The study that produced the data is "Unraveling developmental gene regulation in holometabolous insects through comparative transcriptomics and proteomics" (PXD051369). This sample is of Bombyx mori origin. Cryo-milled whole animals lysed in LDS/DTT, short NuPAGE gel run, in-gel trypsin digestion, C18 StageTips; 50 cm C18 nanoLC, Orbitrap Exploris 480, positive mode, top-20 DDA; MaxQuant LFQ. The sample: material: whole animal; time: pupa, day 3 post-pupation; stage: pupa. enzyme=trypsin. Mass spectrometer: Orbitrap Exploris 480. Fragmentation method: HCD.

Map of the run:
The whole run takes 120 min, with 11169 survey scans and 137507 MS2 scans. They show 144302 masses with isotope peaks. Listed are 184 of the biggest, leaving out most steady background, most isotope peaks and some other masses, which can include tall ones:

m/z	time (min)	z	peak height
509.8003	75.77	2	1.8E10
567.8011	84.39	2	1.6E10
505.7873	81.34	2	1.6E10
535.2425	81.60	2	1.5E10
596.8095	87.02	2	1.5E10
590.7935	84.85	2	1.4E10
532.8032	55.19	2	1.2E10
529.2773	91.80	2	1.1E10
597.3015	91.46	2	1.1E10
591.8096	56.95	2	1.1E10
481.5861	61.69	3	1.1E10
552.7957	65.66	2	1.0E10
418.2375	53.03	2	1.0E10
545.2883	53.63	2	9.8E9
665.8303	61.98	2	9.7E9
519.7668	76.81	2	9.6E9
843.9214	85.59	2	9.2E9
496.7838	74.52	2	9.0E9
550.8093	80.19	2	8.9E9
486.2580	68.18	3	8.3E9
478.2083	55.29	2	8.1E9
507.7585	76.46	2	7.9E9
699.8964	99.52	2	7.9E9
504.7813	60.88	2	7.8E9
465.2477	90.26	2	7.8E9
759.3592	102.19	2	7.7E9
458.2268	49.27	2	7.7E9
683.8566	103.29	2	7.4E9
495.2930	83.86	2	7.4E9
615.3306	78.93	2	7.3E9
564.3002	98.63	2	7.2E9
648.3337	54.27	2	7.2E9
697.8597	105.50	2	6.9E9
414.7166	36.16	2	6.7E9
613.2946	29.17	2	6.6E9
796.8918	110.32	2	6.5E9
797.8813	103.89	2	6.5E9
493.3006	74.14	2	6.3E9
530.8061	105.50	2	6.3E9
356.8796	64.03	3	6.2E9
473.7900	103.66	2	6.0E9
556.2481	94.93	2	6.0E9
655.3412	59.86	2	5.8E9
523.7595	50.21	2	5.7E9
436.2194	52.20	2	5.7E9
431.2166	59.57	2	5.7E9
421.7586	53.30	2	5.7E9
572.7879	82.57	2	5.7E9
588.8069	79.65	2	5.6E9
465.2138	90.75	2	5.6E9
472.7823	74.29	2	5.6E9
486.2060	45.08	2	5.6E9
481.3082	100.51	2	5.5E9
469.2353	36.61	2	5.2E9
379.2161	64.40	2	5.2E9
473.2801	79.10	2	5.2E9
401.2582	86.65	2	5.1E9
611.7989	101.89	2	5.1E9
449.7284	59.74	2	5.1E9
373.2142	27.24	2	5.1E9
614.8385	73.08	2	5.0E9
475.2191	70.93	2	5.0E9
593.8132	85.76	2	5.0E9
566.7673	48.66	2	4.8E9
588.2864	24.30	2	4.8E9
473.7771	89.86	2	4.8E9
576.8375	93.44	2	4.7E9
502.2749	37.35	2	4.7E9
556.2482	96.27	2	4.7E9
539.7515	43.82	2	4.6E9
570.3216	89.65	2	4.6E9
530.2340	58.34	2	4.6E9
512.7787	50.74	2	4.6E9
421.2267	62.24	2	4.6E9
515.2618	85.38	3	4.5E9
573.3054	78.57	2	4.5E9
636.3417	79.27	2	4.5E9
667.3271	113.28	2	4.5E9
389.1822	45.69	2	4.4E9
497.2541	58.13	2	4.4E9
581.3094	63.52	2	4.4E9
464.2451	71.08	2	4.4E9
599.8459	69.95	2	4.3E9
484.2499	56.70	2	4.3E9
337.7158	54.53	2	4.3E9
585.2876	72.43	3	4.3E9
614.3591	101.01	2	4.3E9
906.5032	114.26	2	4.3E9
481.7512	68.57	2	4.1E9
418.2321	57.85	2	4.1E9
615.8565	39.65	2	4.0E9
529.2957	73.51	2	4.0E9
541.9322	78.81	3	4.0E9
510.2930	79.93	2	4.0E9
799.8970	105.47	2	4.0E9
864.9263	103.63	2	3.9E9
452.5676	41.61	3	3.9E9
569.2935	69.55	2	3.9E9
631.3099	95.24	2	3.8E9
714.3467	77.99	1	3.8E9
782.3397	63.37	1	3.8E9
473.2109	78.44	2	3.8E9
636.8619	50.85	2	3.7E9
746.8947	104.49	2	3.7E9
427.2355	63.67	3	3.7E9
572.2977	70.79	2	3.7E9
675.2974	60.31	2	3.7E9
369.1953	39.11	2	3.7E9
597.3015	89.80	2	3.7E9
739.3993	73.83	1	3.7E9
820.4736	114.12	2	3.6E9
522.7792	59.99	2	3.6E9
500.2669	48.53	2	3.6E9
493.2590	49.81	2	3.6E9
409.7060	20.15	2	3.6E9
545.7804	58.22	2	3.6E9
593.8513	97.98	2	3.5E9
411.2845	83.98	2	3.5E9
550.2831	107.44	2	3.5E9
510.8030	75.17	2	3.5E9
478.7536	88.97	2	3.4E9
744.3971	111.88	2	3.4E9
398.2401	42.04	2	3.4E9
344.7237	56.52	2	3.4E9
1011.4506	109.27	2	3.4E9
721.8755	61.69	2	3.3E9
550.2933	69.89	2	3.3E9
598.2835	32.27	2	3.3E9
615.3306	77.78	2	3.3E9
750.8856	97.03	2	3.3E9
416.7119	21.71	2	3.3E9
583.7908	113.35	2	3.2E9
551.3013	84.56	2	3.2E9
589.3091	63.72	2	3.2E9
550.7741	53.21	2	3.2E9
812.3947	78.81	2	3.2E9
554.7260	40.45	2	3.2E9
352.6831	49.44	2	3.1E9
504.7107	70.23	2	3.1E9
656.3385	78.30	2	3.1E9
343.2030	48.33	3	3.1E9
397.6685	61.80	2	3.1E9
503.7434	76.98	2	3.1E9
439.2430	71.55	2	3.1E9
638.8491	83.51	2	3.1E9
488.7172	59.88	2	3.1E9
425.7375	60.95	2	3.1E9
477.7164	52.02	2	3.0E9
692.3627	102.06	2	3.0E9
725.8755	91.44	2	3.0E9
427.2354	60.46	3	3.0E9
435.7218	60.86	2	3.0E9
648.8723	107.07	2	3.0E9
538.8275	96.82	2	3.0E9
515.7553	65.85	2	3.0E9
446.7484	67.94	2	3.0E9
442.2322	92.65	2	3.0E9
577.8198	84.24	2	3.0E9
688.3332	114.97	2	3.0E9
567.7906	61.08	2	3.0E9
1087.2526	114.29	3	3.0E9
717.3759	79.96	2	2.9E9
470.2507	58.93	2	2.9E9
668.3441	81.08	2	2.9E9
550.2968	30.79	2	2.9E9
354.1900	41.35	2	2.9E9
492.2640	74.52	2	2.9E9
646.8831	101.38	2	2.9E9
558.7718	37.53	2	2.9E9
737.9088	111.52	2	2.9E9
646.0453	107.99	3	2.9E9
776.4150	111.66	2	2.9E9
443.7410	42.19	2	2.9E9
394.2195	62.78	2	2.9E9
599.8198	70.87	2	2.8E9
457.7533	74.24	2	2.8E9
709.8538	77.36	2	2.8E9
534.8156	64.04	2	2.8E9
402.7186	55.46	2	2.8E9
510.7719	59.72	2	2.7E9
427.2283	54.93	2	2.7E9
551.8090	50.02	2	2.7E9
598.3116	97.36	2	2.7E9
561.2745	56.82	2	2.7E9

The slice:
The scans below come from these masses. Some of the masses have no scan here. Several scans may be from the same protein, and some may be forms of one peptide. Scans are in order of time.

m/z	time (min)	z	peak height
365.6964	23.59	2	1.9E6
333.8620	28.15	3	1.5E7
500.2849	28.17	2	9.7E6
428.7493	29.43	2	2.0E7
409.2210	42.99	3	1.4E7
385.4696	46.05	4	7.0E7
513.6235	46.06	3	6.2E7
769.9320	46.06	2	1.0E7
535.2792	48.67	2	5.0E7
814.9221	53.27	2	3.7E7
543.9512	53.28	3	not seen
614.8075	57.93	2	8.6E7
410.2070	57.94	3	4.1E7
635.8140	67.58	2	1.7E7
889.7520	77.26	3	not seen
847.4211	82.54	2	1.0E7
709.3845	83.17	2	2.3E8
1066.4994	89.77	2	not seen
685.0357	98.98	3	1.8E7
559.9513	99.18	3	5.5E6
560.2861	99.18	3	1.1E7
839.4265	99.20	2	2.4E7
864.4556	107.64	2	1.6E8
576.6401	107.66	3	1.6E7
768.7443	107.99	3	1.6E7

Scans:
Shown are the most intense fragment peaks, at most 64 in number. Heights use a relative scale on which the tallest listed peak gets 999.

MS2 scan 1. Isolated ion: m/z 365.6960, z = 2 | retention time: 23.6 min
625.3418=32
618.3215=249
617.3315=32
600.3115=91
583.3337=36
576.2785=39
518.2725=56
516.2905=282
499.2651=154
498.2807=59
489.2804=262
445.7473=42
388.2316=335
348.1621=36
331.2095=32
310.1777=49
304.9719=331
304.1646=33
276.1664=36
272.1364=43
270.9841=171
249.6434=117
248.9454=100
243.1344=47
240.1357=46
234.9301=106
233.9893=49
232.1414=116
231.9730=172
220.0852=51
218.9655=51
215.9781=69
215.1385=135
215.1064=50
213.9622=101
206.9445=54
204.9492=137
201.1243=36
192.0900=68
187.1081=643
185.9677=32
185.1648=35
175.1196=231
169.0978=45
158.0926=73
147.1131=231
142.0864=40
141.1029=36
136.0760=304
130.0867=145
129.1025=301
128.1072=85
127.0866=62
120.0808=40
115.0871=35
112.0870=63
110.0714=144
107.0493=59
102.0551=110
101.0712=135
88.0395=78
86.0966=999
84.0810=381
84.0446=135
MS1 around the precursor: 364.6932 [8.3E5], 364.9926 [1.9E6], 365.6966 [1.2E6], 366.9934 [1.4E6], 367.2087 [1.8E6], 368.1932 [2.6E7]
Assignments: immonium Q-NH3 at 84.04 | a1+ at 88.04 | immonium Q at 101.07 | immonium R-NH3 at 112.09 | y1-NH3+ at 158.09 | y1+ at 175.12 | a2+ at 187.11 | b2+ at 215.11 | y2+ at 232.14 | y3+ at 331.21 | y4+ at 388.23 | y5-NH3+ at 499.27 | y5+ at 516.29
Peptide call: DVQGVGR 0.85
Source protein: Phosphoribosylformylglycinamidine synthase (A0A8R1WNH8)

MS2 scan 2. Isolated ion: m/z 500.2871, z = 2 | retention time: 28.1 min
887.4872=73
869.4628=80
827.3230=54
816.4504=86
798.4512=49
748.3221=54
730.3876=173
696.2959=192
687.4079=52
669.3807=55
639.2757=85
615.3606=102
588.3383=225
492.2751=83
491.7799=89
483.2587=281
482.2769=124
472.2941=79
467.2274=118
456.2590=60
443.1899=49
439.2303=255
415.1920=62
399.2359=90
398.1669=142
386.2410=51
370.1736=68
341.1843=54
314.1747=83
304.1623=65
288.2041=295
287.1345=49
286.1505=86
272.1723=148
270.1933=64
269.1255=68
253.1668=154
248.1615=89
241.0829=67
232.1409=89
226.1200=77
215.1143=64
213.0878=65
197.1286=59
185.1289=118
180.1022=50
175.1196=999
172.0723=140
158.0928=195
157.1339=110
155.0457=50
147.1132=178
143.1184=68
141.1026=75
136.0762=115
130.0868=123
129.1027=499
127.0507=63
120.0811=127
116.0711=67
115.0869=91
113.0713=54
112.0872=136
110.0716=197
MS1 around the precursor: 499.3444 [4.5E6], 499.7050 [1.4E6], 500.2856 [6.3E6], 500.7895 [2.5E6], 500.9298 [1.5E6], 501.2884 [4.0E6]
Assignments: immonium R-NH3 at 112.09 | y1-NH3+ at 158.09 | y1+ at 175.12 | y2-NH3+ at 215.11 | y2+ at 232.14 | b2-NH3+ at 253.17 | b2+ at 270.19 | p-NH3++ at 491.78 | y6+ at 615.36 | y7+ at 730.39 | y8-NH3+ at 869.46
Peptide call: IRDVQGVGR 0.99
Source protein: Phosphoribosylformylglycinamidine synthase (A0A8R1WNH8)
Another precursor seems to contribute: LAEVPKDTK, charge 2, m/z 500.79; its peaks: y1+ at 147.11 | b2+ at 185.13 | y2+ at 248.16 | b3+ at 314.17 | y5+ at 588.34 | y6+ at 687.41 | y7+ at 816.45 | y8+ at 887.49

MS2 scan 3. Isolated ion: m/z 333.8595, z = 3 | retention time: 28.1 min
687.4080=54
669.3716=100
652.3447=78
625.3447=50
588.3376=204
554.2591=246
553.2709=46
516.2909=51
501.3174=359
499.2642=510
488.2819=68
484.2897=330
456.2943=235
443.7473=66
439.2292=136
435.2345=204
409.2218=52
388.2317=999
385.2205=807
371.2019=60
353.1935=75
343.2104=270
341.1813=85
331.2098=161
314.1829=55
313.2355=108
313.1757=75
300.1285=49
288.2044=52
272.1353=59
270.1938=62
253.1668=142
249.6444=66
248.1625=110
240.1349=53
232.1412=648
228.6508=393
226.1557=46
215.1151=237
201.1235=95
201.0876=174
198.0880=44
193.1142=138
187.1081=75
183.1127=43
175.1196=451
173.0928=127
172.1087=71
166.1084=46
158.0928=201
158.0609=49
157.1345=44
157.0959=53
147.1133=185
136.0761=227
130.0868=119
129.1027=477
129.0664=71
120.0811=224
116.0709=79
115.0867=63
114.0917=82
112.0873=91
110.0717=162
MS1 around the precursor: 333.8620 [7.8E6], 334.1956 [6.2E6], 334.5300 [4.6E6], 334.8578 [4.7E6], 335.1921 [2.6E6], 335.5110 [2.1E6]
Same neutral mass as scan 2, at another charge and at about the same time. The peaks in common include scan 2's b2+, y1+ and y2+.
Assignments: immonium R-NH3 at 112.09 | int GV-CO at 129.10 | int GV at 157.10 | y1-NH3+ at 158.09 | y3++ at 166.11 | y1+ at 175.12 | b3++ at 193.11 | y2-NH3+ at 215.12 | y2+ at 232.14 | b2-NH3+ at 253.17 | b2+ at 270.19 | int RD at 272.14 | y3-NH3+ at 314.18 | y3+ at 331.21 | y4-NH3+ at 371.20 | b3+ at 385.22 | y4+ at 388.23 | y8-NH3++ at 435.23 | y8++ at 443.75 | a4+ at 456.29 | b4+ at 484.29 | y5-NH3+ at 499.26 | y5+ at 516.29 | b6-NH3+ at 652.34 | b6+ at 669.37
Peptide call: IRDVQGVGR 0.90
Source protein: Phosphoribosylformylglycinamidine synthase (A0A8R1WNH8)

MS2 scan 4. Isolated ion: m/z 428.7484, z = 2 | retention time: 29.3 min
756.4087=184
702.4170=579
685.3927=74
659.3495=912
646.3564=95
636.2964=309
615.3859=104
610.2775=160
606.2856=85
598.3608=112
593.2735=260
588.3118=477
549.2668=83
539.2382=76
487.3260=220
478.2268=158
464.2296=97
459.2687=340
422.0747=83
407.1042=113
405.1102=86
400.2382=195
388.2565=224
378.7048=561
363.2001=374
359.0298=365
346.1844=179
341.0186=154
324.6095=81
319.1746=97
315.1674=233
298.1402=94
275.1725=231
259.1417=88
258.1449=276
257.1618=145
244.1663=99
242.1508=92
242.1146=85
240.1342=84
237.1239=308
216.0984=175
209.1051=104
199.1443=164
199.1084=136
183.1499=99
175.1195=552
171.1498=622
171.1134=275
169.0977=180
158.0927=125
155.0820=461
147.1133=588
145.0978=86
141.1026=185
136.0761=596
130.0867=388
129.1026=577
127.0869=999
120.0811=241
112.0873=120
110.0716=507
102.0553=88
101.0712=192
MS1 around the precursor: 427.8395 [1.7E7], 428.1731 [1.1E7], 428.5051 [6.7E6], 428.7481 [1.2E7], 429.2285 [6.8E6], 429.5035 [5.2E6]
Assignments: immonium Q at 101.07 | a2+ at 127.09 | y1-H2O+ at 129.10 | y1-NH3+ at 130.09 | y1+ at 147.11 | b2+ at 155.08 | b3+ at 242.11 | y4++ at 244.17 | y2-H2O+ at 257.16 | y2-NH3+ at 258.14 | y2+ at 275.17 | int SQV at 315.17 | y3+ at 388.26 | y7++ at 400.24 | y4+ at 487.33 | y5-NH3+ at 598.36 | y5+ at 615.39 | y6-NH3+ at 685.39 | y6+ at 702.42
Peptide call: GPSQVIQK 0.99
Source protein: Phosphoribosylformylglycinamidine synthase (A0A8R1WNH8)
Another precursor seems to contribute: TPAELGNR, charge 2, m/z 429.23; its peaks: y1+ at 175.12 | b2+ at 199.11 | y3+ at 346.18 | y4+ at 459.27 | y5+ at 588.31 | y6+ at 659.35

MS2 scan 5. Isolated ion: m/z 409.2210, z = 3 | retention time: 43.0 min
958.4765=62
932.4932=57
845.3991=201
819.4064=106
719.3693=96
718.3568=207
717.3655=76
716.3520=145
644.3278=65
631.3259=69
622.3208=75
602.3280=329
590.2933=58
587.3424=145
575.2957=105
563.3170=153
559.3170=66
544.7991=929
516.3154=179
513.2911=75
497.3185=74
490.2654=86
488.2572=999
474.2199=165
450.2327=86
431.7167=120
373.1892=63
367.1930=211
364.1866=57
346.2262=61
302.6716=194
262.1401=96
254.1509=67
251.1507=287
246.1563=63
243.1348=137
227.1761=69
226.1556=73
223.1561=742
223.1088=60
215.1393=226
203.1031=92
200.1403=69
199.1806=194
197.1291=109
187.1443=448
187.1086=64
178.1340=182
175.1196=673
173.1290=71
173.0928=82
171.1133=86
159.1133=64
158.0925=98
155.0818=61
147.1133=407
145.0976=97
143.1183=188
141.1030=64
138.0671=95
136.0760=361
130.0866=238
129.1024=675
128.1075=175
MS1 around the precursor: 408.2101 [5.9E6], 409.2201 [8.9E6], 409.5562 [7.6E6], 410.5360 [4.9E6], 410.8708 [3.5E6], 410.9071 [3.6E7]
Assignments: y1-NH3+ at 158.09 | y1+ at 175.12 | int IL-CO at 199.18 | int LE-CO at 215.14 | a2+ at 223.16 | int IL at 227.18 | int LE at 243.13 | b2+ at 251.15 | y4++ at 302.67 | b3-H2O+ at 346.23 | y5++ at 367.19 | y6++ at 431.72 | y7++ at 488.26 | y8++ at 544.80 | b5+ at 622.32 | y5-NH3+ at 716.35 | y6-NH3+ at 845.40 | y7-NH3+ at 958.48
Peptide call: HILEEIC[Carbamidomethyl]RR 0.99
Source protein: Phosphoribosylformylglycinamidine synthase (A0A8R1WNH8)

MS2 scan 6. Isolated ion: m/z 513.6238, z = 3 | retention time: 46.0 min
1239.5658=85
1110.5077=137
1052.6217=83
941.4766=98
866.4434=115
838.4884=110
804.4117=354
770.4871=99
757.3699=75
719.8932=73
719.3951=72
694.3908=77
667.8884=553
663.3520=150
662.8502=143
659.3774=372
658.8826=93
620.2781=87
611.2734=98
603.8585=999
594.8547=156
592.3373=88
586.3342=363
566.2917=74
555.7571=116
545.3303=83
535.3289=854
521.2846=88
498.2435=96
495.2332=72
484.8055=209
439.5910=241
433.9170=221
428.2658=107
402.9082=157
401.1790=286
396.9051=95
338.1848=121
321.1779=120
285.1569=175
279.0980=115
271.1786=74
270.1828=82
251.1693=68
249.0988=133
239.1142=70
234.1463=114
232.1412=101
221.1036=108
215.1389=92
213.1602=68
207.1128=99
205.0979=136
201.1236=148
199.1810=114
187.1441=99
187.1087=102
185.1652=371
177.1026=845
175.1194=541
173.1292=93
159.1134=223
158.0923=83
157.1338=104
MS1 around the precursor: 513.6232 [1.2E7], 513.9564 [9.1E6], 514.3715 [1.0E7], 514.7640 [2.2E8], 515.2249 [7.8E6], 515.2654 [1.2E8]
Assignments: y1-NH3+ at 158.09 | y1+ at 175.12 | a2+ at 177.10 | int TI-CO at 187.14 | b2+ at 205.10 | int TI at 215.14 | int HT-H2O at 221.10 | int HT at 239.11 | y5-NH3++ at 285.16 | y10+++ at 402.91 | y7++ at 428.27 | y8++ at 484.81 | y9++ at 535.33 | y5+ at 586.33 | y10-H2O++ at 594.85 | y10++ at 603.86 | y11-H2O++ at 658.88 | y11-NH3++ at 659.38 | y11++ at 667.89 | y7-NH3+ at 838.49 | y9-NH3+ at 1052.62
Peptide call: GFQHTILRPTNVR 0.99
Source protein: Phosphoribosylformylglycinamidine synthase (A0A8R1WNH8)

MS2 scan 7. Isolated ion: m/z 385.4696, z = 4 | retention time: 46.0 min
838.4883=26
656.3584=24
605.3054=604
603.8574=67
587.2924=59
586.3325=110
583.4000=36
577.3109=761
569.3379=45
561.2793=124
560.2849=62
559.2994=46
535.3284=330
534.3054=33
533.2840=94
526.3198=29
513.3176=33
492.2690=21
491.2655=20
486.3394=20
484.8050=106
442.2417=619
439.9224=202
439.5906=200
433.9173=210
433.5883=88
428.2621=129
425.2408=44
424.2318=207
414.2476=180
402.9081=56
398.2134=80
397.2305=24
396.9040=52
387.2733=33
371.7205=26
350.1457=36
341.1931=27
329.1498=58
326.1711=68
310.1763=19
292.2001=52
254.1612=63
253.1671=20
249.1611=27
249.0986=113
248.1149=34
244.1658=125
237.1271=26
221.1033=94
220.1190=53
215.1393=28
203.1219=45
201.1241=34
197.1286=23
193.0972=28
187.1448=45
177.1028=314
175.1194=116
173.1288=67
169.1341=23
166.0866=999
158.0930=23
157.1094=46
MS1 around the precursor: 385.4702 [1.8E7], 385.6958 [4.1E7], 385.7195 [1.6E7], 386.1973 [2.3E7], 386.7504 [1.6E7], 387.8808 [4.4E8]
The same neutral mass as scan 6, in a different charge state and at about the same time. The peaks in common include that scan's y1+, y5+, y7++, y8++, y9++, y10++ and y10+++.
Assignments: y1-H2O+ at 157.11 | y1-NH3+ at 158.09 | y1+ at 175.12 | a2+ at 177.10 | y6++ at 371.72 | y10+++ at 402.91 | y7++ at 428.26 | y8++ at 484.81 | y9-H2O++ at 526.32 | y9++ at 535.33 | y5+ at 586.33 | y10++ at 603.86 | y7-NH3+ at 838.49
Peptide call: GFQHTILRPTNVR 0.99
Source protein: Phosphoribosylformylglycinamidine synthase (A0A8R1WNH8)

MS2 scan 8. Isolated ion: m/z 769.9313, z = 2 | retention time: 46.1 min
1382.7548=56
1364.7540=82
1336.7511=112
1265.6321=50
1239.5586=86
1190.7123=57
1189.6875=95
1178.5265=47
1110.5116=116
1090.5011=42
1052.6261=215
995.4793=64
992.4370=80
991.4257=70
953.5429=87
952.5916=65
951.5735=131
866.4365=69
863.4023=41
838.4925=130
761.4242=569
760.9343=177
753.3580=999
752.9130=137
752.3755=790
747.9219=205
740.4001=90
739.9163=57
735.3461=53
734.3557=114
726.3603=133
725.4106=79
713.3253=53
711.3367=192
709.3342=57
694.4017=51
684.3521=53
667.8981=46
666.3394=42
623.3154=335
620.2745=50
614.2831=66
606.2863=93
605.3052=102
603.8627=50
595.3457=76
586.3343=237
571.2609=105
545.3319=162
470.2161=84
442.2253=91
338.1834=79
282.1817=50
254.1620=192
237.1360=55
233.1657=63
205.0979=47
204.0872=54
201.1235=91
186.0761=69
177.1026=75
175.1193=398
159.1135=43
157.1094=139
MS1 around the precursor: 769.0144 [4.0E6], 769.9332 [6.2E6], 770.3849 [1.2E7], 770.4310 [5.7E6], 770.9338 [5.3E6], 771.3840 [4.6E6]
Same neutral mass as scan 7, in a different charge state and at about the same time. Shared peaks include scan 7's y1+, y5+ and y10++.
Assignments: y1-H2O+ at 157.11 | y1+ at 175.12 | a2+ at 177.10 | b2+ at 205.10 | a4+ at 442.23 | b4+ at 470.22 | b5+ at 571.26 | y5+ at 586.33 | y10-NH3++ at 595.35 | y10++ at 603.86 | b6-H2O+ at 666.34 | y11++ at 667.90 | b6+ at 684.35 | y6-NH3+ at 725.41 | p-H2O++ at 760.93 | p-NH3++ at 761.42 | y7-NH3+ at 838.49 | y8-NH3+ at 951.57 | b8+ at 953.54 | y9-NH3+ at 1052.63 | y10-NH3+ at 1189.69 | a12+ at 1336.75 | b12+ at 1364.75
Peptide call: GFQHTILRPTNVR 0.99
Source protein: Phosphoribosylformylglycinamidine synthase (A0A8R1WNH8)

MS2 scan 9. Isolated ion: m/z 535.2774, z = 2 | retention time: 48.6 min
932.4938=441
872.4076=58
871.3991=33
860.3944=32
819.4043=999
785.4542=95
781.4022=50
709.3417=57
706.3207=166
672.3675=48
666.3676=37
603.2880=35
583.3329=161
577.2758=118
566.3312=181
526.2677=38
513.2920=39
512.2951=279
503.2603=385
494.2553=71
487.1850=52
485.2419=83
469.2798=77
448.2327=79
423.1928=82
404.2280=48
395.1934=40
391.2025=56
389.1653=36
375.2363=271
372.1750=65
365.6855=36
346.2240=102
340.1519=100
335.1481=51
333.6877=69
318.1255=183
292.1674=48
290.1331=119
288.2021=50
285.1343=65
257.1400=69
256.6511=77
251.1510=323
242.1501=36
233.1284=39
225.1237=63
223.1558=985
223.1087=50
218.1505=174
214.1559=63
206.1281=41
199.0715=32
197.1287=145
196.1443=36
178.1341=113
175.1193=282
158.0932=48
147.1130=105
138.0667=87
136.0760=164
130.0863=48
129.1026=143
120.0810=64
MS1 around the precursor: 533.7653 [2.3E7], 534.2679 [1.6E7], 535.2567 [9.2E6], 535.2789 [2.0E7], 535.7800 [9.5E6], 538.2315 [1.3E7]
Assignments: y1-NH3+ at 158.09 | y1+ at 175.12 | a2+ at 223.16 | b2+ at 251.15 | y2-NH3+ at 318.13 | y2+ at 335.15 | b3-H2O+ at 346.22 | int LEE at 372.18 | y3+ at 448.23 | p-H2O++ at 526.27 | y4+ at 577.28 | y5+ at 706.32 | y6+ at 819.40 | y7+ at 932.49
Peptide call: HILEEIC[Carbamidomethyl]R 0.99
Source protein: Phosphoribosylformylglycinamidine synthase (A0A8R1WNH8)

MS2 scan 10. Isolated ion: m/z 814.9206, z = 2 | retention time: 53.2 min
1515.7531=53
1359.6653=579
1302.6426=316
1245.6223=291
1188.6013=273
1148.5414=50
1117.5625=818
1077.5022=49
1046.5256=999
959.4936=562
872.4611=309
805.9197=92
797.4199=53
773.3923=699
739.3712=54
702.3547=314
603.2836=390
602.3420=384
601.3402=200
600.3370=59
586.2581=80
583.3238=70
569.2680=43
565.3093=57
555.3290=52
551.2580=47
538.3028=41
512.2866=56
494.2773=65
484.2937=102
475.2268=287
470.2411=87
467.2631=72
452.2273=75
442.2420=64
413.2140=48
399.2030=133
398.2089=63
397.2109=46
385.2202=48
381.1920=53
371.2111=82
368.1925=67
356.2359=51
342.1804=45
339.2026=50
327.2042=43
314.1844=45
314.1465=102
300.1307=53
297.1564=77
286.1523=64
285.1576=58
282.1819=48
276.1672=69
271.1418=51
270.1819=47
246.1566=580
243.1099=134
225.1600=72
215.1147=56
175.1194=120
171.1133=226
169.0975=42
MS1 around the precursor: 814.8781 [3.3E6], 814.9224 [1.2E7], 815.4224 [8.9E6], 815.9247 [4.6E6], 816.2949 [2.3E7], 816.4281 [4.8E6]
Assignments: b2+ at 171.11 | y1+ at 175.12 | int QGG at 243.11 | y2+ at 246.16 | b3+ at 270.18 | int GVGG at 271.14 | int VQG at 285.16 | b4+ at 327.20 | int VQGG at 342.18 | y5+ at 475.23 | b7-H2O+ at 494.28 | b7+ at 512.29 | a8+ at 555.33 | b8-H2O+ at 565.31 | b8+ at 583.32 | y6-NH3+ at 586.26 | y6+ at 603.28 | y7+ at 702.35 | b10-H2O+ at 739.37 | y8+ at 773.39 | p-H2O++ at 805.92 | y9+ at 872.46 | y10+ at 959.49 | y11+ at 1046.53 | y12+ at 1117.56 | y13+ at 1188.60 | y14+ at 1245.62 | y15+ at 1302.64 | y16+ at 1359.67 | y18+ at 1515.75
Peptide call: IGVGGGAASSVAVQGGDAR 0.99
Source protein: Phosphoribosylformylglycinamidine synthase (A0A8R1WNH8)

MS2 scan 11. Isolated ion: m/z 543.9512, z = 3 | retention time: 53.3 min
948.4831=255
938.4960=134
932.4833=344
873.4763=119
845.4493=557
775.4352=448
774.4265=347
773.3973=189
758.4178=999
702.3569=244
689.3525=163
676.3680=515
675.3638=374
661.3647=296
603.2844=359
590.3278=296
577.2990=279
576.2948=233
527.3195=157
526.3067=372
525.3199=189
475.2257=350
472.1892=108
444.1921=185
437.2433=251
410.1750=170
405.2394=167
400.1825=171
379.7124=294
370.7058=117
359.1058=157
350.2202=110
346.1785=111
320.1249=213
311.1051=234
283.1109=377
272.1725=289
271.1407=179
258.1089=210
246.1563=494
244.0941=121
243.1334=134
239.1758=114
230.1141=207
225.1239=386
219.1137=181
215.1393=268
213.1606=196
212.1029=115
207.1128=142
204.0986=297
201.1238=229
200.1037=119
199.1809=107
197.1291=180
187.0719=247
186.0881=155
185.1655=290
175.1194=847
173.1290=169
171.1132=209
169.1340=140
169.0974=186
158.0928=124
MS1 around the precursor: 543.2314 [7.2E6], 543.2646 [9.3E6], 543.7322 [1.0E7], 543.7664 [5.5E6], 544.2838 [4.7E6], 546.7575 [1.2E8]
Assignments: y1-NH3+ at 158.09 | b2+ at 171.11 | y1+ at 175.12 | y2+ at 246.16 | y5+ at 475.23 | y6+ at 603.28 | y7+ at 702.36 | y8+ at 773.40
Peptide call: IGVGGGAASSVAVQGGDAR selected as M+1 0.90
Source protein: Phosphoribosylformylglycinamidine synthase (A0A8R1WNH8)

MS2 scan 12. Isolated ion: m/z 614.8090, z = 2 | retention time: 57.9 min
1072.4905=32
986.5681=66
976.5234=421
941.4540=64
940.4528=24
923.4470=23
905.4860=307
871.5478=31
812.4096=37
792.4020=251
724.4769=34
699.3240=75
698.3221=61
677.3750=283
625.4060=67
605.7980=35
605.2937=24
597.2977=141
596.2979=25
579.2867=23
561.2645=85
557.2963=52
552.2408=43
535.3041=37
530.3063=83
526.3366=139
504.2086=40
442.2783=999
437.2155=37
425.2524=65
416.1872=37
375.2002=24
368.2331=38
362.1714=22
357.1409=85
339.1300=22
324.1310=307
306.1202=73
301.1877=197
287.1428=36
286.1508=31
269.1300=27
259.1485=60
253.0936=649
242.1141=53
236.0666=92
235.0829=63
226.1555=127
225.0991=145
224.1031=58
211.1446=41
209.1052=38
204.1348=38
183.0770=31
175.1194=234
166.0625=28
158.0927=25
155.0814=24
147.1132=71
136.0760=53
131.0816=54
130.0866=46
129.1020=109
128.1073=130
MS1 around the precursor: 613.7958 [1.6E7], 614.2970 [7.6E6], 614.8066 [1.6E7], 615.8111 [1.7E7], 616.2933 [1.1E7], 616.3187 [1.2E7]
Assignments: y1-NH3+ at 158.09 | y1+ at 175.12 | int HA at 209.11 | a2+ at 225.10 | b2-H2O+ at 235.08 | b2+ at 253.09 | y2-NH3+ at 286.15 | b3-H2O+ at 306.12 | b3+ at 324.13 | b4+ at 437.22 | y5+ at 530.31 | b5+ at 552.24 | y10++ at 557.30 | p-H2O++ at 605.80 | y6+ at 677.38 | y7+ at 792.40 | y8+ at 905.49 | y9+ at 976.52
Peptide call: DHALDFGAVQR 0.99
Source protein: Phosphoribosylformylglycinamidine synthase (A0A8R1WNH8)

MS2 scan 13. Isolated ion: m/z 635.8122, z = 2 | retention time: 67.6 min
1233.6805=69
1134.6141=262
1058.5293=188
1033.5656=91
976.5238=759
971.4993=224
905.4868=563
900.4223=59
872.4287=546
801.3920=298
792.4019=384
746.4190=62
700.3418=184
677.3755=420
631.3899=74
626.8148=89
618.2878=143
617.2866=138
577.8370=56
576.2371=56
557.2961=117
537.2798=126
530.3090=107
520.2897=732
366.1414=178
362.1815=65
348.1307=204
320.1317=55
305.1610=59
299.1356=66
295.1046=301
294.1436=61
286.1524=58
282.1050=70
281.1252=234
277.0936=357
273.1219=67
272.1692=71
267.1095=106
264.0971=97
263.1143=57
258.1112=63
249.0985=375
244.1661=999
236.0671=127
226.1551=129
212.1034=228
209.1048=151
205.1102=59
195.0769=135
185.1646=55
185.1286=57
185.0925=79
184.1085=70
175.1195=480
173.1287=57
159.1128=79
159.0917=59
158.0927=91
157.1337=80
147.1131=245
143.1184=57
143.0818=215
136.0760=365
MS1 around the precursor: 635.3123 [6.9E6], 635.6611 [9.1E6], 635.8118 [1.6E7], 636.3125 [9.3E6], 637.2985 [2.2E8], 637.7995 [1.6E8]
Relative to scan 12, the neutral mass is about 42.01 Da heavier. Shared peaks include that scan's y1+, y5+, y6+, y7+, y8+, y9+ and y10++. Shifted by that mass: scan 12's b2+ to 295.10, b3+ to 366.14.
Assignments: y1-NH3+ at 158.09 | y1+ at 175.12 | a2+ at 267.11 | b2-H2O+ at 277.09 | y2-NH3+ at 286.15 | b2+ at 295.10 | b3-H2O+ at 348.13 | b3+ at 366.14 | y5+ at 530.31 | y10++ at 557.30 | b5-H2O+ at 576.24 | p-H2O++ at 626.81 | y6+ at 677.38 | y7+ at 792.40 | y8+ at 905.49 | y9+ at 976.52
Peptide call: [Acetyl]-DHALDFGAVQR 0.80
Source protein: Phosphoribosylformylglycinamidine synthase (A0A8R1WNH8), if the peptide is right

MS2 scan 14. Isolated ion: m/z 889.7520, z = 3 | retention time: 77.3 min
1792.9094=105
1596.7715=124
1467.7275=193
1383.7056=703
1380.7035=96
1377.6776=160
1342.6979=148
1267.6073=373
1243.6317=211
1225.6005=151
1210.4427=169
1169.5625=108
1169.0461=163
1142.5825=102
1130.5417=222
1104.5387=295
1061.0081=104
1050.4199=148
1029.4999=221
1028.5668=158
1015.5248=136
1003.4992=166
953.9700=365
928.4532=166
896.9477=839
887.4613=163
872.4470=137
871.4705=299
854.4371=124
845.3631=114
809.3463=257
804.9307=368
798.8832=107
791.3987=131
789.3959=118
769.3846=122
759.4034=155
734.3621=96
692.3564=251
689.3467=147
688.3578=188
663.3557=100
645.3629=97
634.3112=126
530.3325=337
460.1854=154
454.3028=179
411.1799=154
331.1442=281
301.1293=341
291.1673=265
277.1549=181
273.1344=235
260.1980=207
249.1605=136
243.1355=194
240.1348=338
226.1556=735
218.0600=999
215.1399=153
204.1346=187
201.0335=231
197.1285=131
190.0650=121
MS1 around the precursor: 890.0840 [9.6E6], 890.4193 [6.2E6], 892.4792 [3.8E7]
Assignments: a2+ at 190.07 | int PV at 197.13 | int LE-CO at 215.14 | b2+ at 218.06 | int LE at 243.14 | y2+ at 260.20 | b3+ at 331.14 | b4+ at 460.19 | y5+ at 530.33 | y13++ at 634.31 | y6+ at 645.36 | y15++ at 734.36 | y8+ at 759.40 | y16++ at 798.88 | y10+ at 887.46 | y18++ at 896.95 | y19++ at 953.97 | y20++ at 1003.50 | y11+ at 1015.52 | y21++ at 1061.01 | y22++ at 1104.54 | y12+ at 1130.54 | y23++ at 1169.05 | y24++ at 1225.60 | y13+ at 1267.61 | y14+ at 1380.70 | y15+ at 1467.73 | y16+ at 1596.77 | y18+ at 1792.91
Peptide call: GC[Carbamidomethyl]LESDVNPVESIHDQGAGGN[Deamidated]GNVLK 0.98
Source protein: Phosphoribosylformylglycinamidine synthase (A0A8R1WNH8)

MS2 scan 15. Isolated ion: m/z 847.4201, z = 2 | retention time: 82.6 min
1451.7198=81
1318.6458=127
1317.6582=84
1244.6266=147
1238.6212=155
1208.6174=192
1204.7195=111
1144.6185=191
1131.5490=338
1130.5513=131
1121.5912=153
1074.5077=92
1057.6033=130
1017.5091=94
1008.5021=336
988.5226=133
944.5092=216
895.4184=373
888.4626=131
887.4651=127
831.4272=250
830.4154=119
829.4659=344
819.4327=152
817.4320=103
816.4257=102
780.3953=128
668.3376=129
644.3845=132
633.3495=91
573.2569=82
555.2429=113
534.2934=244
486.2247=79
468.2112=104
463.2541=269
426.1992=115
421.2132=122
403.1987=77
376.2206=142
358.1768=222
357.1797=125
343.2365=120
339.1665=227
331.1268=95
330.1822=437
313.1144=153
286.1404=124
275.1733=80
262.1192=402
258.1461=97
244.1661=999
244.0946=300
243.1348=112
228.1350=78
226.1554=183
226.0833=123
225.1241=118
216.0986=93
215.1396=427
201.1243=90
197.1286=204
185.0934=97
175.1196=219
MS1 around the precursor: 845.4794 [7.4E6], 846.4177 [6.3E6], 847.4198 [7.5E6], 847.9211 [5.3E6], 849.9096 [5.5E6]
Assignments: a2+ at 215.14 | b2-H2O+ at 225.12 | b2+ at 243.13 | y2-NH3+ at 258.15 | y2+ at 275.17 | int NES-H2O at 313.11 | int NES at 331.13 | b3-H2O+ at 339.17 | b3+ at 357.18 | y3+ at 376.22 | y4+ at 463.25 | b4-H2O+ at 468.21 | b4+ at 486.22 | y5+ at 534.29 | b5-H2O+ at 555.24 | b5+ at 573.26 | y6+ at 633.35 | b6-H2O+ at 668.34 | y7+ at 780.40 | y8-CH4SO+ at 831.43 | y8+ at 895.42 | y9-CH4SO+ at 944.51 | y9+ at 1008.50 | y10+ at 1121.59 | y11+ at 1208.62 | b12+ at 1318.65 | y13+ at 1451.72
Peptide call: EINESLIDM[Oxidation]VASTQK 0.99
Source protein: Phosphoribosylformylglycinamidine synthase (A0A8R1WNH8)

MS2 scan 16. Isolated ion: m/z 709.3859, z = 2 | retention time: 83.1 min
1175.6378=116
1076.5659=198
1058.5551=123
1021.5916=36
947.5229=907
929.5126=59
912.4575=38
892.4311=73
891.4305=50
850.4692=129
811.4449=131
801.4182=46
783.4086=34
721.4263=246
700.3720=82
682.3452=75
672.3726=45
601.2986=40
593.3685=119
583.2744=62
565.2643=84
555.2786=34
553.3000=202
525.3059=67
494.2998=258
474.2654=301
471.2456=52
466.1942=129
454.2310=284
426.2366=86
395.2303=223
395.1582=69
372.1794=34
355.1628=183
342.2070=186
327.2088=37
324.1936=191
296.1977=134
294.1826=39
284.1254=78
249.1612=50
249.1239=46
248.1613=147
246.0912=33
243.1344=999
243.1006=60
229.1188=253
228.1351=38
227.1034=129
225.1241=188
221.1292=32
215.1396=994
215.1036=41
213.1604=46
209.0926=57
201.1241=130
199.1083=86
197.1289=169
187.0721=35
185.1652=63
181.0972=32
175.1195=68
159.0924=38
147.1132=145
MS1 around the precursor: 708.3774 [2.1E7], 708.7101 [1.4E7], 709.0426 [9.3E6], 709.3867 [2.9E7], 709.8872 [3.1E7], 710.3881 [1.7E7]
Assignments: y1+ at 147.11 | int LV-CO at 185.17 | int EG at 187.07 | int EP-CO at 199.11 | int VE-CO at 201.12 | int EP-H2O at 209.09 | int LV at 213.16 | a2+ at 215.14 | int FT-CO at 221.13 | b2-H2O+ at 225.12 | int EP at 227.10 | int GAV at 228.14 | int VE at 229.12 | b2+ at 243.13 | y2+ at 248.16 | int FT at 249.12 | int PEG at 284.13 | b3-H2O+ at 324.19 | b3+ at 342.21 | int PEGA at 355.16 | y3+ at 395.23 | int PEGAV at 454.23 | b4+ at 471.25 | y9++ at 474.27 | y4+ at 494.30 | int PEGAVV at 553.30 | y5+ at 593.37 | y7+ at 721.43 | y8+ at 850.47 | y9-H2O+ at 929.51 | y9+ at 947.52 | y10-H2O+ at 1058.56 | y10+ at 1076.57 | y11+ at 1175.64
Peptide call: ELVEPEGAVVFTK 0.99
Source protein: Phosphoribosylformylglycinamidine synthase (A0A8R1WNH8)

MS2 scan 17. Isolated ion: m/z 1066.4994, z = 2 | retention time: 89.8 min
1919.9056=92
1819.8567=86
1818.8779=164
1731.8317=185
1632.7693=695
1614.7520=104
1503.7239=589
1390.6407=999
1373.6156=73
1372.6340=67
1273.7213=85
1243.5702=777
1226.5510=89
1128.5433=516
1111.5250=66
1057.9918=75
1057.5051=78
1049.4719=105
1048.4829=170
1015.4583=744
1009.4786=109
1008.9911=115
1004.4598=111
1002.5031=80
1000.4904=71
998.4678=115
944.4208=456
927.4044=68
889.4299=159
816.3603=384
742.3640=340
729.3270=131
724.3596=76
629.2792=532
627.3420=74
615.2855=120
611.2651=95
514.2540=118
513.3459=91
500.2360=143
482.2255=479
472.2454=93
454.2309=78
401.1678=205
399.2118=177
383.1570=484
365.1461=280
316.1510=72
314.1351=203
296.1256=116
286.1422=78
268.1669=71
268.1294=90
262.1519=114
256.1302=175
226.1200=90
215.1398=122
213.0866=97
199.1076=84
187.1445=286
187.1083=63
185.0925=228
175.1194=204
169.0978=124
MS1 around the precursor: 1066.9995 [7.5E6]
Assignments: int SV-H2O at 169.10 | y1+ at 175.12 | a2+ at 185.09 | int SV at 187.11 | int PT at 199.11 | b2+ at 213.09 | y2+ at 262.15 | a3+ at 286.14 | b3-H2O+ at 296.13 | b3+ at 314.14 | int SVE at 316.15 | b4-H2O+ at 383.16 | y3+ at 399.21 | b4+ at 401.17 | b5-H2O+ at 482.23 | b5+ at 500.24 | int PTSVE at 514.25 | b6-H2O+ at 611.27 | y5+ at 615.29 | b6+ at 629.28 | b7-H2O+ at 724.36 | y6+ at 729.33 | b7+ at 742.36 | y7+ at 816.36 | b8+ at 889.43 | y8+ at 944.42 | b9+ at 1004.46 | y18++ at 1008.99 | y9+ at 1015.46 | p-H2O++ at 1057.51 | p-NH3++ at 1057.99 | y10-NH3+ at 1111.53 | y10+ at 1128.54 | y11-NH3+ at 1226.55 | y11+ at 1243.57 | y12-H2O+ at 1372.63 | y12-NH3+ at 1373.62 | y12+ at 1390.64 | y13+ at 1503.72 | y14-H2O+ at 1614.75 | y14+ at 1632.77 | y15+ at 1731.83 | y16+ at 1818.88 | y17+ at 1919.91
Peptide call: DPTSVELFDLAQSNSEHSR 0.99
Source protein: Phosphoribosylformylglycinamidine synthase (A0A8R1WNH8)

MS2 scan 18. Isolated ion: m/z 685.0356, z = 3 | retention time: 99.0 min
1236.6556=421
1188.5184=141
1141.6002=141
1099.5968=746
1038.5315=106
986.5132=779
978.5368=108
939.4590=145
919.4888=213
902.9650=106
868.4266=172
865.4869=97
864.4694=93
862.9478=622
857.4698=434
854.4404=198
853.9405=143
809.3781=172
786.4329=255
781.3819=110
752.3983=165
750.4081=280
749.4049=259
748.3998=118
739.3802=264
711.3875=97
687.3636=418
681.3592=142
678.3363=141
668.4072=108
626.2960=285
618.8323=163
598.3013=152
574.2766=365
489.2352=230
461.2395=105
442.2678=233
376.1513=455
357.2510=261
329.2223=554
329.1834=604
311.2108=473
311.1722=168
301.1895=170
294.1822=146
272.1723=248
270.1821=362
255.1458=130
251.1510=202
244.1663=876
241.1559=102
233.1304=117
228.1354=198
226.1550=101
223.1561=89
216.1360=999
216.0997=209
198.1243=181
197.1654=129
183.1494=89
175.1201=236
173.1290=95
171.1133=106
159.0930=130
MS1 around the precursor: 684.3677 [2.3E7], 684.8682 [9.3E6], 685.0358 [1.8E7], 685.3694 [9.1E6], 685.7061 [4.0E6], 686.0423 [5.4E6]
Assignments: int AV at 171.11 | y1+ at 175.12 | b2-H2O+ at 198.12 | b2+ at 216.14 | int LH-CO at 223.16 | int LH at 251.15 | y2-NH3+ at 255.15 | int VLG at 270.18 | y2+ at 272.17 | b3-H2O+ at 311.21 | b3+ at 329.22 | int PYD at 376.15 | int LPYD at 489.24 | y5+ at 574.28 | y11++ at 618.83 | int PYDLH at 626.30 | y6+ at 687.36 | int PYDLHL at 739.38 | y7+ at 786.43 | y15-H2O++ at 853.94 | y15-NH3++ at 854.44 | y8+ at 857.47 | y15++ at 862.95 | y16++ at 919.49 | y9+ at 986.51 | y10+ at 1099.60 | y11+ at 1236.66
Peptide call: SKLPYDLHLEAVLGNMPR 0.99
Source protein: Phosphoribosylformylglycinamidine synthase (A0A8R1WNH8)

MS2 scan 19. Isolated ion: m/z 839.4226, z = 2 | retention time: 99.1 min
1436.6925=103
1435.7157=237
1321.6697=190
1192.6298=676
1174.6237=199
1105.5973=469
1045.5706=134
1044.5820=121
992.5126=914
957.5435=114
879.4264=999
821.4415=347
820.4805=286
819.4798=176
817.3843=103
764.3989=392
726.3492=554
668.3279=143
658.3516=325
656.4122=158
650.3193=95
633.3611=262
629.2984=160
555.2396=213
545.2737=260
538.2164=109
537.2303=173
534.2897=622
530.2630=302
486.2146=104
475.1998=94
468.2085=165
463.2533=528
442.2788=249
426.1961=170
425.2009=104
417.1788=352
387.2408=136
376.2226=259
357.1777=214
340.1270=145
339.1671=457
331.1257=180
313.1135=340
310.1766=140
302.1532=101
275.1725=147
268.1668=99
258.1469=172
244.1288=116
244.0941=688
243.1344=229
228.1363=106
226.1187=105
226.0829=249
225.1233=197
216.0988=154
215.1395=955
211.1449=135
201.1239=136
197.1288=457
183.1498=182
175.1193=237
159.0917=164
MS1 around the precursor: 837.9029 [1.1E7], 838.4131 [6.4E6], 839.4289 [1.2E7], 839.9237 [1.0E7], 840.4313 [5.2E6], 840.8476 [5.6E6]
Relative to scan 15, the neutral mass is about 16.00 Da lighter. Recurring here: scan 15's b2+, b3+, y2+, y3+, y4+, y5+ and y6+. Moved by the same mass: scan 15's y7+ to 764.40, y8+ to 879.43, y9+ to 992.51, y10+ to 1105.60, y11+ to 1192.63.
Assignments: int SL at 201.12 | a2+ at 215.14 | int NE-CO at 216.10 | b2-H2O+ at 225.12 | int NE-H2O at 226.08 | int IN at 228.14 | b2+ at 243.13 | int NE at 244.09 | y2-NH3+ at 258.15 | y2+ at 275.17 | int MVA at 302.15 | int NES-H2O at 313.11 | int NES at 331.13 | b3-H2O+ at 339.17 | b3+ at 357.18 | y3+ at 376.22 | int DMVA at 417.18 | y4+ at 463.25 | b4-H2O+ at 468.21 | y5+ at 534.29 | b5-H2O+ at 555.24 | y6+ at 633.36 | b6-H2O+ at 668.33 | y7+ at 764.40 | y8+ at 879.43 | y9+ at 992.51 | y10+ at 1105.60 | y11-H2O+ at 1174.62 | y11+ at 1192.63 | y12+ at 1321.67 | y13+ at 1435.72
Peptide call: EINESLIDMVASTQK 0.99
Source protein: Phosphoribosylformylglycinamidine synthase (A0A8R1WNH8)

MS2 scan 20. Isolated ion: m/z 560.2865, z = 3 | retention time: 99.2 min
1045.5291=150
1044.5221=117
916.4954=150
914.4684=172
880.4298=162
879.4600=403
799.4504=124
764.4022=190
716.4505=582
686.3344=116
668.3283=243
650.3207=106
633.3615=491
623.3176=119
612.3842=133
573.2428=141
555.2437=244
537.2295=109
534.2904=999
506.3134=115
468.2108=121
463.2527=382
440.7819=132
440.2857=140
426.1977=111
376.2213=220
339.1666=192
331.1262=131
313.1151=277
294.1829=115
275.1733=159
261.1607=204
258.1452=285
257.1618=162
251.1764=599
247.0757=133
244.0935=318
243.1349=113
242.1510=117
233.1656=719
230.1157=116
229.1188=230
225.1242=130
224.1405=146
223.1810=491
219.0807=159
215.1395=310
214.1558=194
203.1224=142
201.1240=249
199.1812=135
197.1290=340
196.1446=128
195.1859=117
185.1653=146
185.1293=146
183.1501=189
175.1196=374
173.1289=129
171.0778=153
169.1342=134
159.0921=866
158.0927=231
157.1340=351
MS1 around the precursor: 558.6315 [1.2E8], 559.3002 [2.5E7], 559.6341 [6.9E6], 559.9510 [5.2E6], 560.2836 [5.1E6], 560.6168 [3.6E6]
Assignments: a2+ at 215.14 | b2-H2O+ at 225.12 | b2+ at 243.13 | y2-H2O+ at 257.16 | y2-NH3+ at 258.15 | y2+ at 275.17 | int NES-H2O at 313.12 | int NES at 331.13 | b3-H2O+ at 339.17 | y3+ at 376.22 | y4+ at 463.25 | b4-H2O+ at 468.21 | y5+ at 534.29 | b5-H2O+ at 555.24 | y6+ at 633.36 | b6-H2O+ at 668.33 | b6+ at 686.33 | y7+ at 764.40
Peptide call: EINESLIDMVASTQK selected as M+1 0.99
Source protein: Phosphoribosylformylglycinamidine synthase (A0A8R1WNH8)

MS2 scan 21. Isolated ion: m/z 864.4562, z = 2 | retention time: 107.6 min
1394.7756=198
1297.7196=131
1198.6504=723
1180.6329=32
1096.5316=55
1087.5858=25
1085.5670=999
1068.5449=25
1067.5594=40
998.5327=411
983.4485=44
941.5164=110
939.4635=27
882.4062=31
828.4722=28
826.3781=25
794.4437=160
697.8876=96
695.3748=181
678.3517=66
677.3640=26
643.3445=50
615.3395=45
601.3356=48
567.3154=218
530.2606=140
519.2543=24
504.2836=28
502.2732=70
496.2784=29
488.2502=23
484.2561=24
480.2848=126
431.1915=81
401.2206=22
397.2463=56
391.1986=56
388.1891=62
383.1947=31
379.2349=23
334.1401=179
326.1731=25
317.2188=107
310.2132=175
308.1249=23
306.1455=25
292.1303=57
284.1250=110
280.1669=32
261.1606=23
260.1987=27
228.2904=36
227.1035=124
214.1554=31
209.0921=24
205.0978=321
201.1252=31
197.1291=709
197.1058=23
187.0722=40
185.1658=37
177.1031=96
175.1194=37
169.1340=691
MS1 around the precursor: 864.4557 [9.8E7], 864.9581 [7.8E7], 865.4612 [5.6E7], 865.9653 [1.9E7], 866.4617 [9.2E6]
Assignments: int PV-CO at 169.13 | a2+ at 177.10 | int GE at 187.07 | int PV at 197.13 | int IS at 201.13 | b2+ at 205.10 | int EP-H2O at 209.09 | int EP at 227.10 | y2+ at 260.20 | int GEP at 284.13 | int SGF at 292.13 | a3+ at 306.15 | int SYG at 308.12 | int PVI at 310.21 | y3+ at 317.22 | int EPV at 326.17 | b3+ at 334.14 | int GEPV at 383.19 | int SGFV at 391.20 | int PVIS at 397.25 | b4+ at 431.19 | y4+ at 480.28 | b5+ at 530.26 | y5+ at 567.32 | int PVISGF at 601.34 | b6+ at 643.34 | y6-H2O+ at 677.36 | y6-NH3+ at 678.35 | y6+ at 695.37 | y13++ at 697.89 | y7+ at 794.44 | y8+ at 941.52 | y9+ at 998.53 | y10-H2O+ at 1067.56 | y10-NH3+ at 1068.54 | y10+ at 1085.57 | y11-H2O+ at 1180.63 | y11+ at 1198.65 | y12+ at 1297.72 | y13+ at 1394.78
Peptide call: FGEPVISGFVQSYGLK 0.99
Source protein: Phosphoribosylformylglycinamidine synthase (A0A8R1WNH8)

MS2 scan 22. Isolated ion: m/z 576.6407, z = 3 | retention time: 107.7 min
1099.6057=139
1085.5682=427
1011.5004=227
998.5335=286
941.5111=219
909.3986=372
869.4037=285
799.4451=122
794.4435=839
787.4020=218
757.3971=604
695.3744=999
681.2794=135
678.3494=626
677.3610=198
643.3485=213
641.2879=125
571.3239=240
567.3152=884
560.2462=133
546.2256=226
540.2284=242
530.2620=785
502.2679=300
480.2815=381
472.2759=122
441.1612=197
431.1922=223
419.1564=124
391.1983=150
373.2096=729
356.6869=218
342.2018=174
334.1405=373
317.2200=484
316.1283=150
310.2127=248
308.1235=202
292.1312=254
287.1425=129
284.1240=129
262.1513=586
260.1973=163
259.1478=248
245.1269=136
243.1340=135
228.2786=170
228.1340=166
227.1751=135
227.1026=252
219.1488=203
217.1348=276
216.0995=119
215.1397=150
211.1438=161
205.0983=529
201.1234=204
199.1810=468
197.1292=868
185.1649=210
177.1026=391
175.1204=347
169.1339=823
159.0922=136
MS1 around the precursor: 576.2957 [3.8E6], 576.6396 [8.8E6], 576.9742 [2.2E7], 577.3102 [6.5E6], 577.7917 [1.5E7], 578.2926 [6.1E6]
Same neutral mass as scan 21, in a different charge state and at about the same time. Shared peaks include scan 21's y3+, y4+, y5+, y6+, y7+, y8+, y9+ and y10+.
Assignments: int PV-CO at 169.13 | a2+ at 177.10 | int PV at 197.13 | int IS at 201.12 | b2+ at 205.10 | int QS at 216.10 | int EP at 227.10 | int VQ at 228.13 | y2+ at 260.20 | int GEP at 284.12 | int SGF at 292.13 | int SYG at 308.12 | int PVI at 310.21 | b3-H2O+ at 316.13 | y3+ at 317.22 | b3+ at 334.14 | int SGFV at 391.20 | b4+ at 431.19 | y4+ at 480.28 | a5+ at 502.27 | b5+ at 530.26 | y5+ at 567.32 | b6+ at 643.35 | y6-H2O+ at 677.36 | y6-NH3+ at 678.35 | y6+ at 695.37 | b8+ at 787.40 | y7+ at 794.44 | y8+ at 941.51 | y9+ at 998.53 | y10+ at 1085.57
Peptide call: FGEPVISGFVQSYGLK 0.99
Source protein: Phosphoribosylformylglycinamidine synthase (A0A8R1WNH8)

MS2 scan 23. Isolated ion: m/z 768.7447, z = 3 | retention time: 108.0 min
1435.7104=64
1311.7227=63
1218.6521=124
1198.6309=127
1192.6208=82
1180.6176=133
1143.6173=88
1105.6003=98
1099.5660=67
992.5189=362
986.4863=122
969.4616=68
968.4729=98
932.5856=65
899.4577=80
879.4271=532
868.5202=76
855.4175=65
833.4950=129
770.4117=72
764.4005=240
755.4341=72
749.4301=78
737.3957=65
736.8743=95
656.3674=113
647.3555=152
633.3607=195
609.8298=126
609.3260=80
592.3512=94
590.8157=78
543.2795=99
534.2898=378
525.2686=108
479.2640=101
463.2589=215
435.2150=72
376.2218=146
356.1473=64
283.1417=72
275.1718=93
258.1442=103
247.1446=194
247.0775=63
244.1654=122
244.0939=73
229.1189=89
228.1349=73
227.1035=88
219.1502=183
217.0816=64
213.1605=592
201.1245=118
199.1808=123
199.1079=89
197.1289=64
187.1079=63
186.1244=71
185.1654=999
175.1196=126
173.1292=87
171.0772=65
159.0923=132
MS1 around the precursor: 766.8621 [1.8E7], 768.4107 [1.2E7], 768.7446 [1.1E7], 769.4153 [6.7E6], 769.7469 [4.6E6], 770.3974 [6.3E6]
Assignments: int SL-CO at 173.13 | a2+ at 185.17 | int GK at 186.12 | int SL at 201.12 | b2+ at 213.16 | int ES at 217.08 | int IN at 228.13 | int LD at 229.12 | int NE at 244.09 | int DM at 247.08 | y2-NH3+ at 258.14 | y2+ at 275.17 | y3+ at 376.22 | y4+ at 463.26 | y5+ at 534.29 | b11-H2O++ at 590.82 | y6+ at 633.36 | b12-H2O++ at 647.36 | b12++ at 656.37 | b7+ at 755.43 | y7+ at 764.40 | b14++ at 770.41 | b8+ at 868.52 | y8+ at 879.43 | y9+ at 992.52 | y10+ at 1105.60 | b11-H2O+ at 1180.62 | y11+ at 1192.62 | b11+ at 1198.63 | b12+ at 1311.72 | y13+ at 1435.71
Peptide call: LVLDGKEINESLIDMVASTQK selected as M+1 0.99
Source protein: Phosphoribosylformylglycinamidine synthase (A0A8R1WNH8)

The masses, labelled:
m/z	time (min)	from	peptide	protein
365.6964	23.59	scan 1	DVQGVGR	Phosphoribosylformylglycinamidine synthase (A0A8R1WNH8)
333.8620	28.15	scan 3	IRDVQGVGR	Phosphoribosylformylglycinamidine synthase (A0A8R1WNH8)
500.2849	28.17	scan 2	IRDVQGVGR	Phosphoribosylformylglycinamidine synthase (A0A8R1WNH8)
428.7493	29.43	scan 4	GPSQVIQK	Phosphoribosylformylglycinamidine synthase (A0A8R1WNH8)
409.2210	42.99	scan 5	HILEEIC[Carbamidomethyl]RR	Phosphoribosylformylglycinamidine synthase (A0A8R1WNH8)
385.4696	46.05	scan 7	GFQHTILRPTNVR	Phosphoribosylformylglycinamidine synthase (A0A8R1WNH8)
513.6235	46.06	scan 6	GFQHTILRPTNVR	Phosphoribosylformylglycinamidine synthase (A0A8R1WNH8)
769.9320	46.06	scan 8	GFQHTILRPTNVR	Phosphoribosylformylglycinamidine synthase (A0A8R1WNH8)
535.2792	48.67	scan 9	HILEEIC[Carbamidomethyl]R	Phosphoribosylformylglycinamidine synthase (A0A8R1WNH8)
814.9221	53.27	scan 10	IGVGGGAASSVAVQGGDAR	Phosphoribosylformylglycinamidine synthase (A0A8R1WNH8)
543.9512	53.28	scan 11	IGVGGGAASSVAVQGGDAR selected as M+1	Phosphoribosylformylglycinamidine synthase (A0A8R1WNH8)
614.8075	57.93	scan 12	DHALDFGAVQR	Phosphoribosylformylglycinamidine synthase (A0A8R1WNH8)
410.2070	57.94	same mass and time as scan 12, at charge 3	DHALDFGAVQR	Phosphoribosylformylglycinamidine synthase (A0A8R1WNH8)
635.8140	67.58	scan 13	[Acetyl]-DHALDFGAVQR (uncertain)	Phosphoribosylformylglycinamidine synthase (A0A8R1WNH8), if the peptide is right
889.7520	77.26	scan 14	GC[Carbamidomethyl]LESDVNPVESIHDQGAGGN[Deamidated]GNVLK	Phosphoribosylformylglycinamidine synthase (A0A8R1WNH8)
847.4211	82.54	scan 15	EINESLIDM[Oxidation]VASTQK	Phosphoribosylformylglycinamidine synthase (A0A8R1WNH8)
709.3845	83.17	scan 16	ELVEPEGAVVFTK	Phosphoribosylformylglycinamidine synthase (A0A8R1WNH8)
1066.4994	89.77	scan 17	DPTSVELFDLAQSNSEHSR	Phosphoribosylformylglycinamidine synthase (A0A8R1WNH8)
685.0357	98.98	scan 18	SKLPYDLHLEAVLGNMPR	Phosphoribosylformylglycinamidine synthase (A0A8R1WNH8)
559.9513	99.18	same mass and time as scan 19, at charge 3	EINESLIDMVASTQK	Phosphoribosylformylglycinamidine synthase (A0A8R1WNH8)
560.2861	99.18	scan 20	EINESLIDMVASTQK selected as M+1	Phosphoribosylformylglycinamidine synthase (A0A8R1WNH8)
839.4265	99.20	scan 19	EINESLIDMVASTQK	Phosphoribosylformylglycinamidine synthase (A0A8R1WNH8)
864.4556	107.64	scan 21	FGEPVISGFVQSYGLK	Phosphoribosylformylglycinamidine synthase (A0A8R1WNH8)
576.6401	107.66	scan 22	FGEPVISGFVQSYGLK	Phosphoribosylformylglycinamidine synthase (A0A8R1WNH8)
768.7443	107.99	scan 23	LVLDGKEINESLIDMVASTQK selected as M+1	Phosphoribosylformylglycinamidine synthase (A0A8R1WNH8)

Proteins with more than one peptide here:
- Scans 1, 2, 3, 4, 5, 6, 7, 8, 9, 10, 11, 12, 14, 15, 16, 17, 18, 19, 20, 21, 22 and 23: 15 peptides of Phosphoribosylformylglycinamidine synthase (A0A8R1WNH8). These scans cover residues 220-238, 246-266, 285-305, 338-346, 403-418, 466-495, 510-548, 581-589 and 630-647 of its 1340 residues. Scan 13 may belong here too.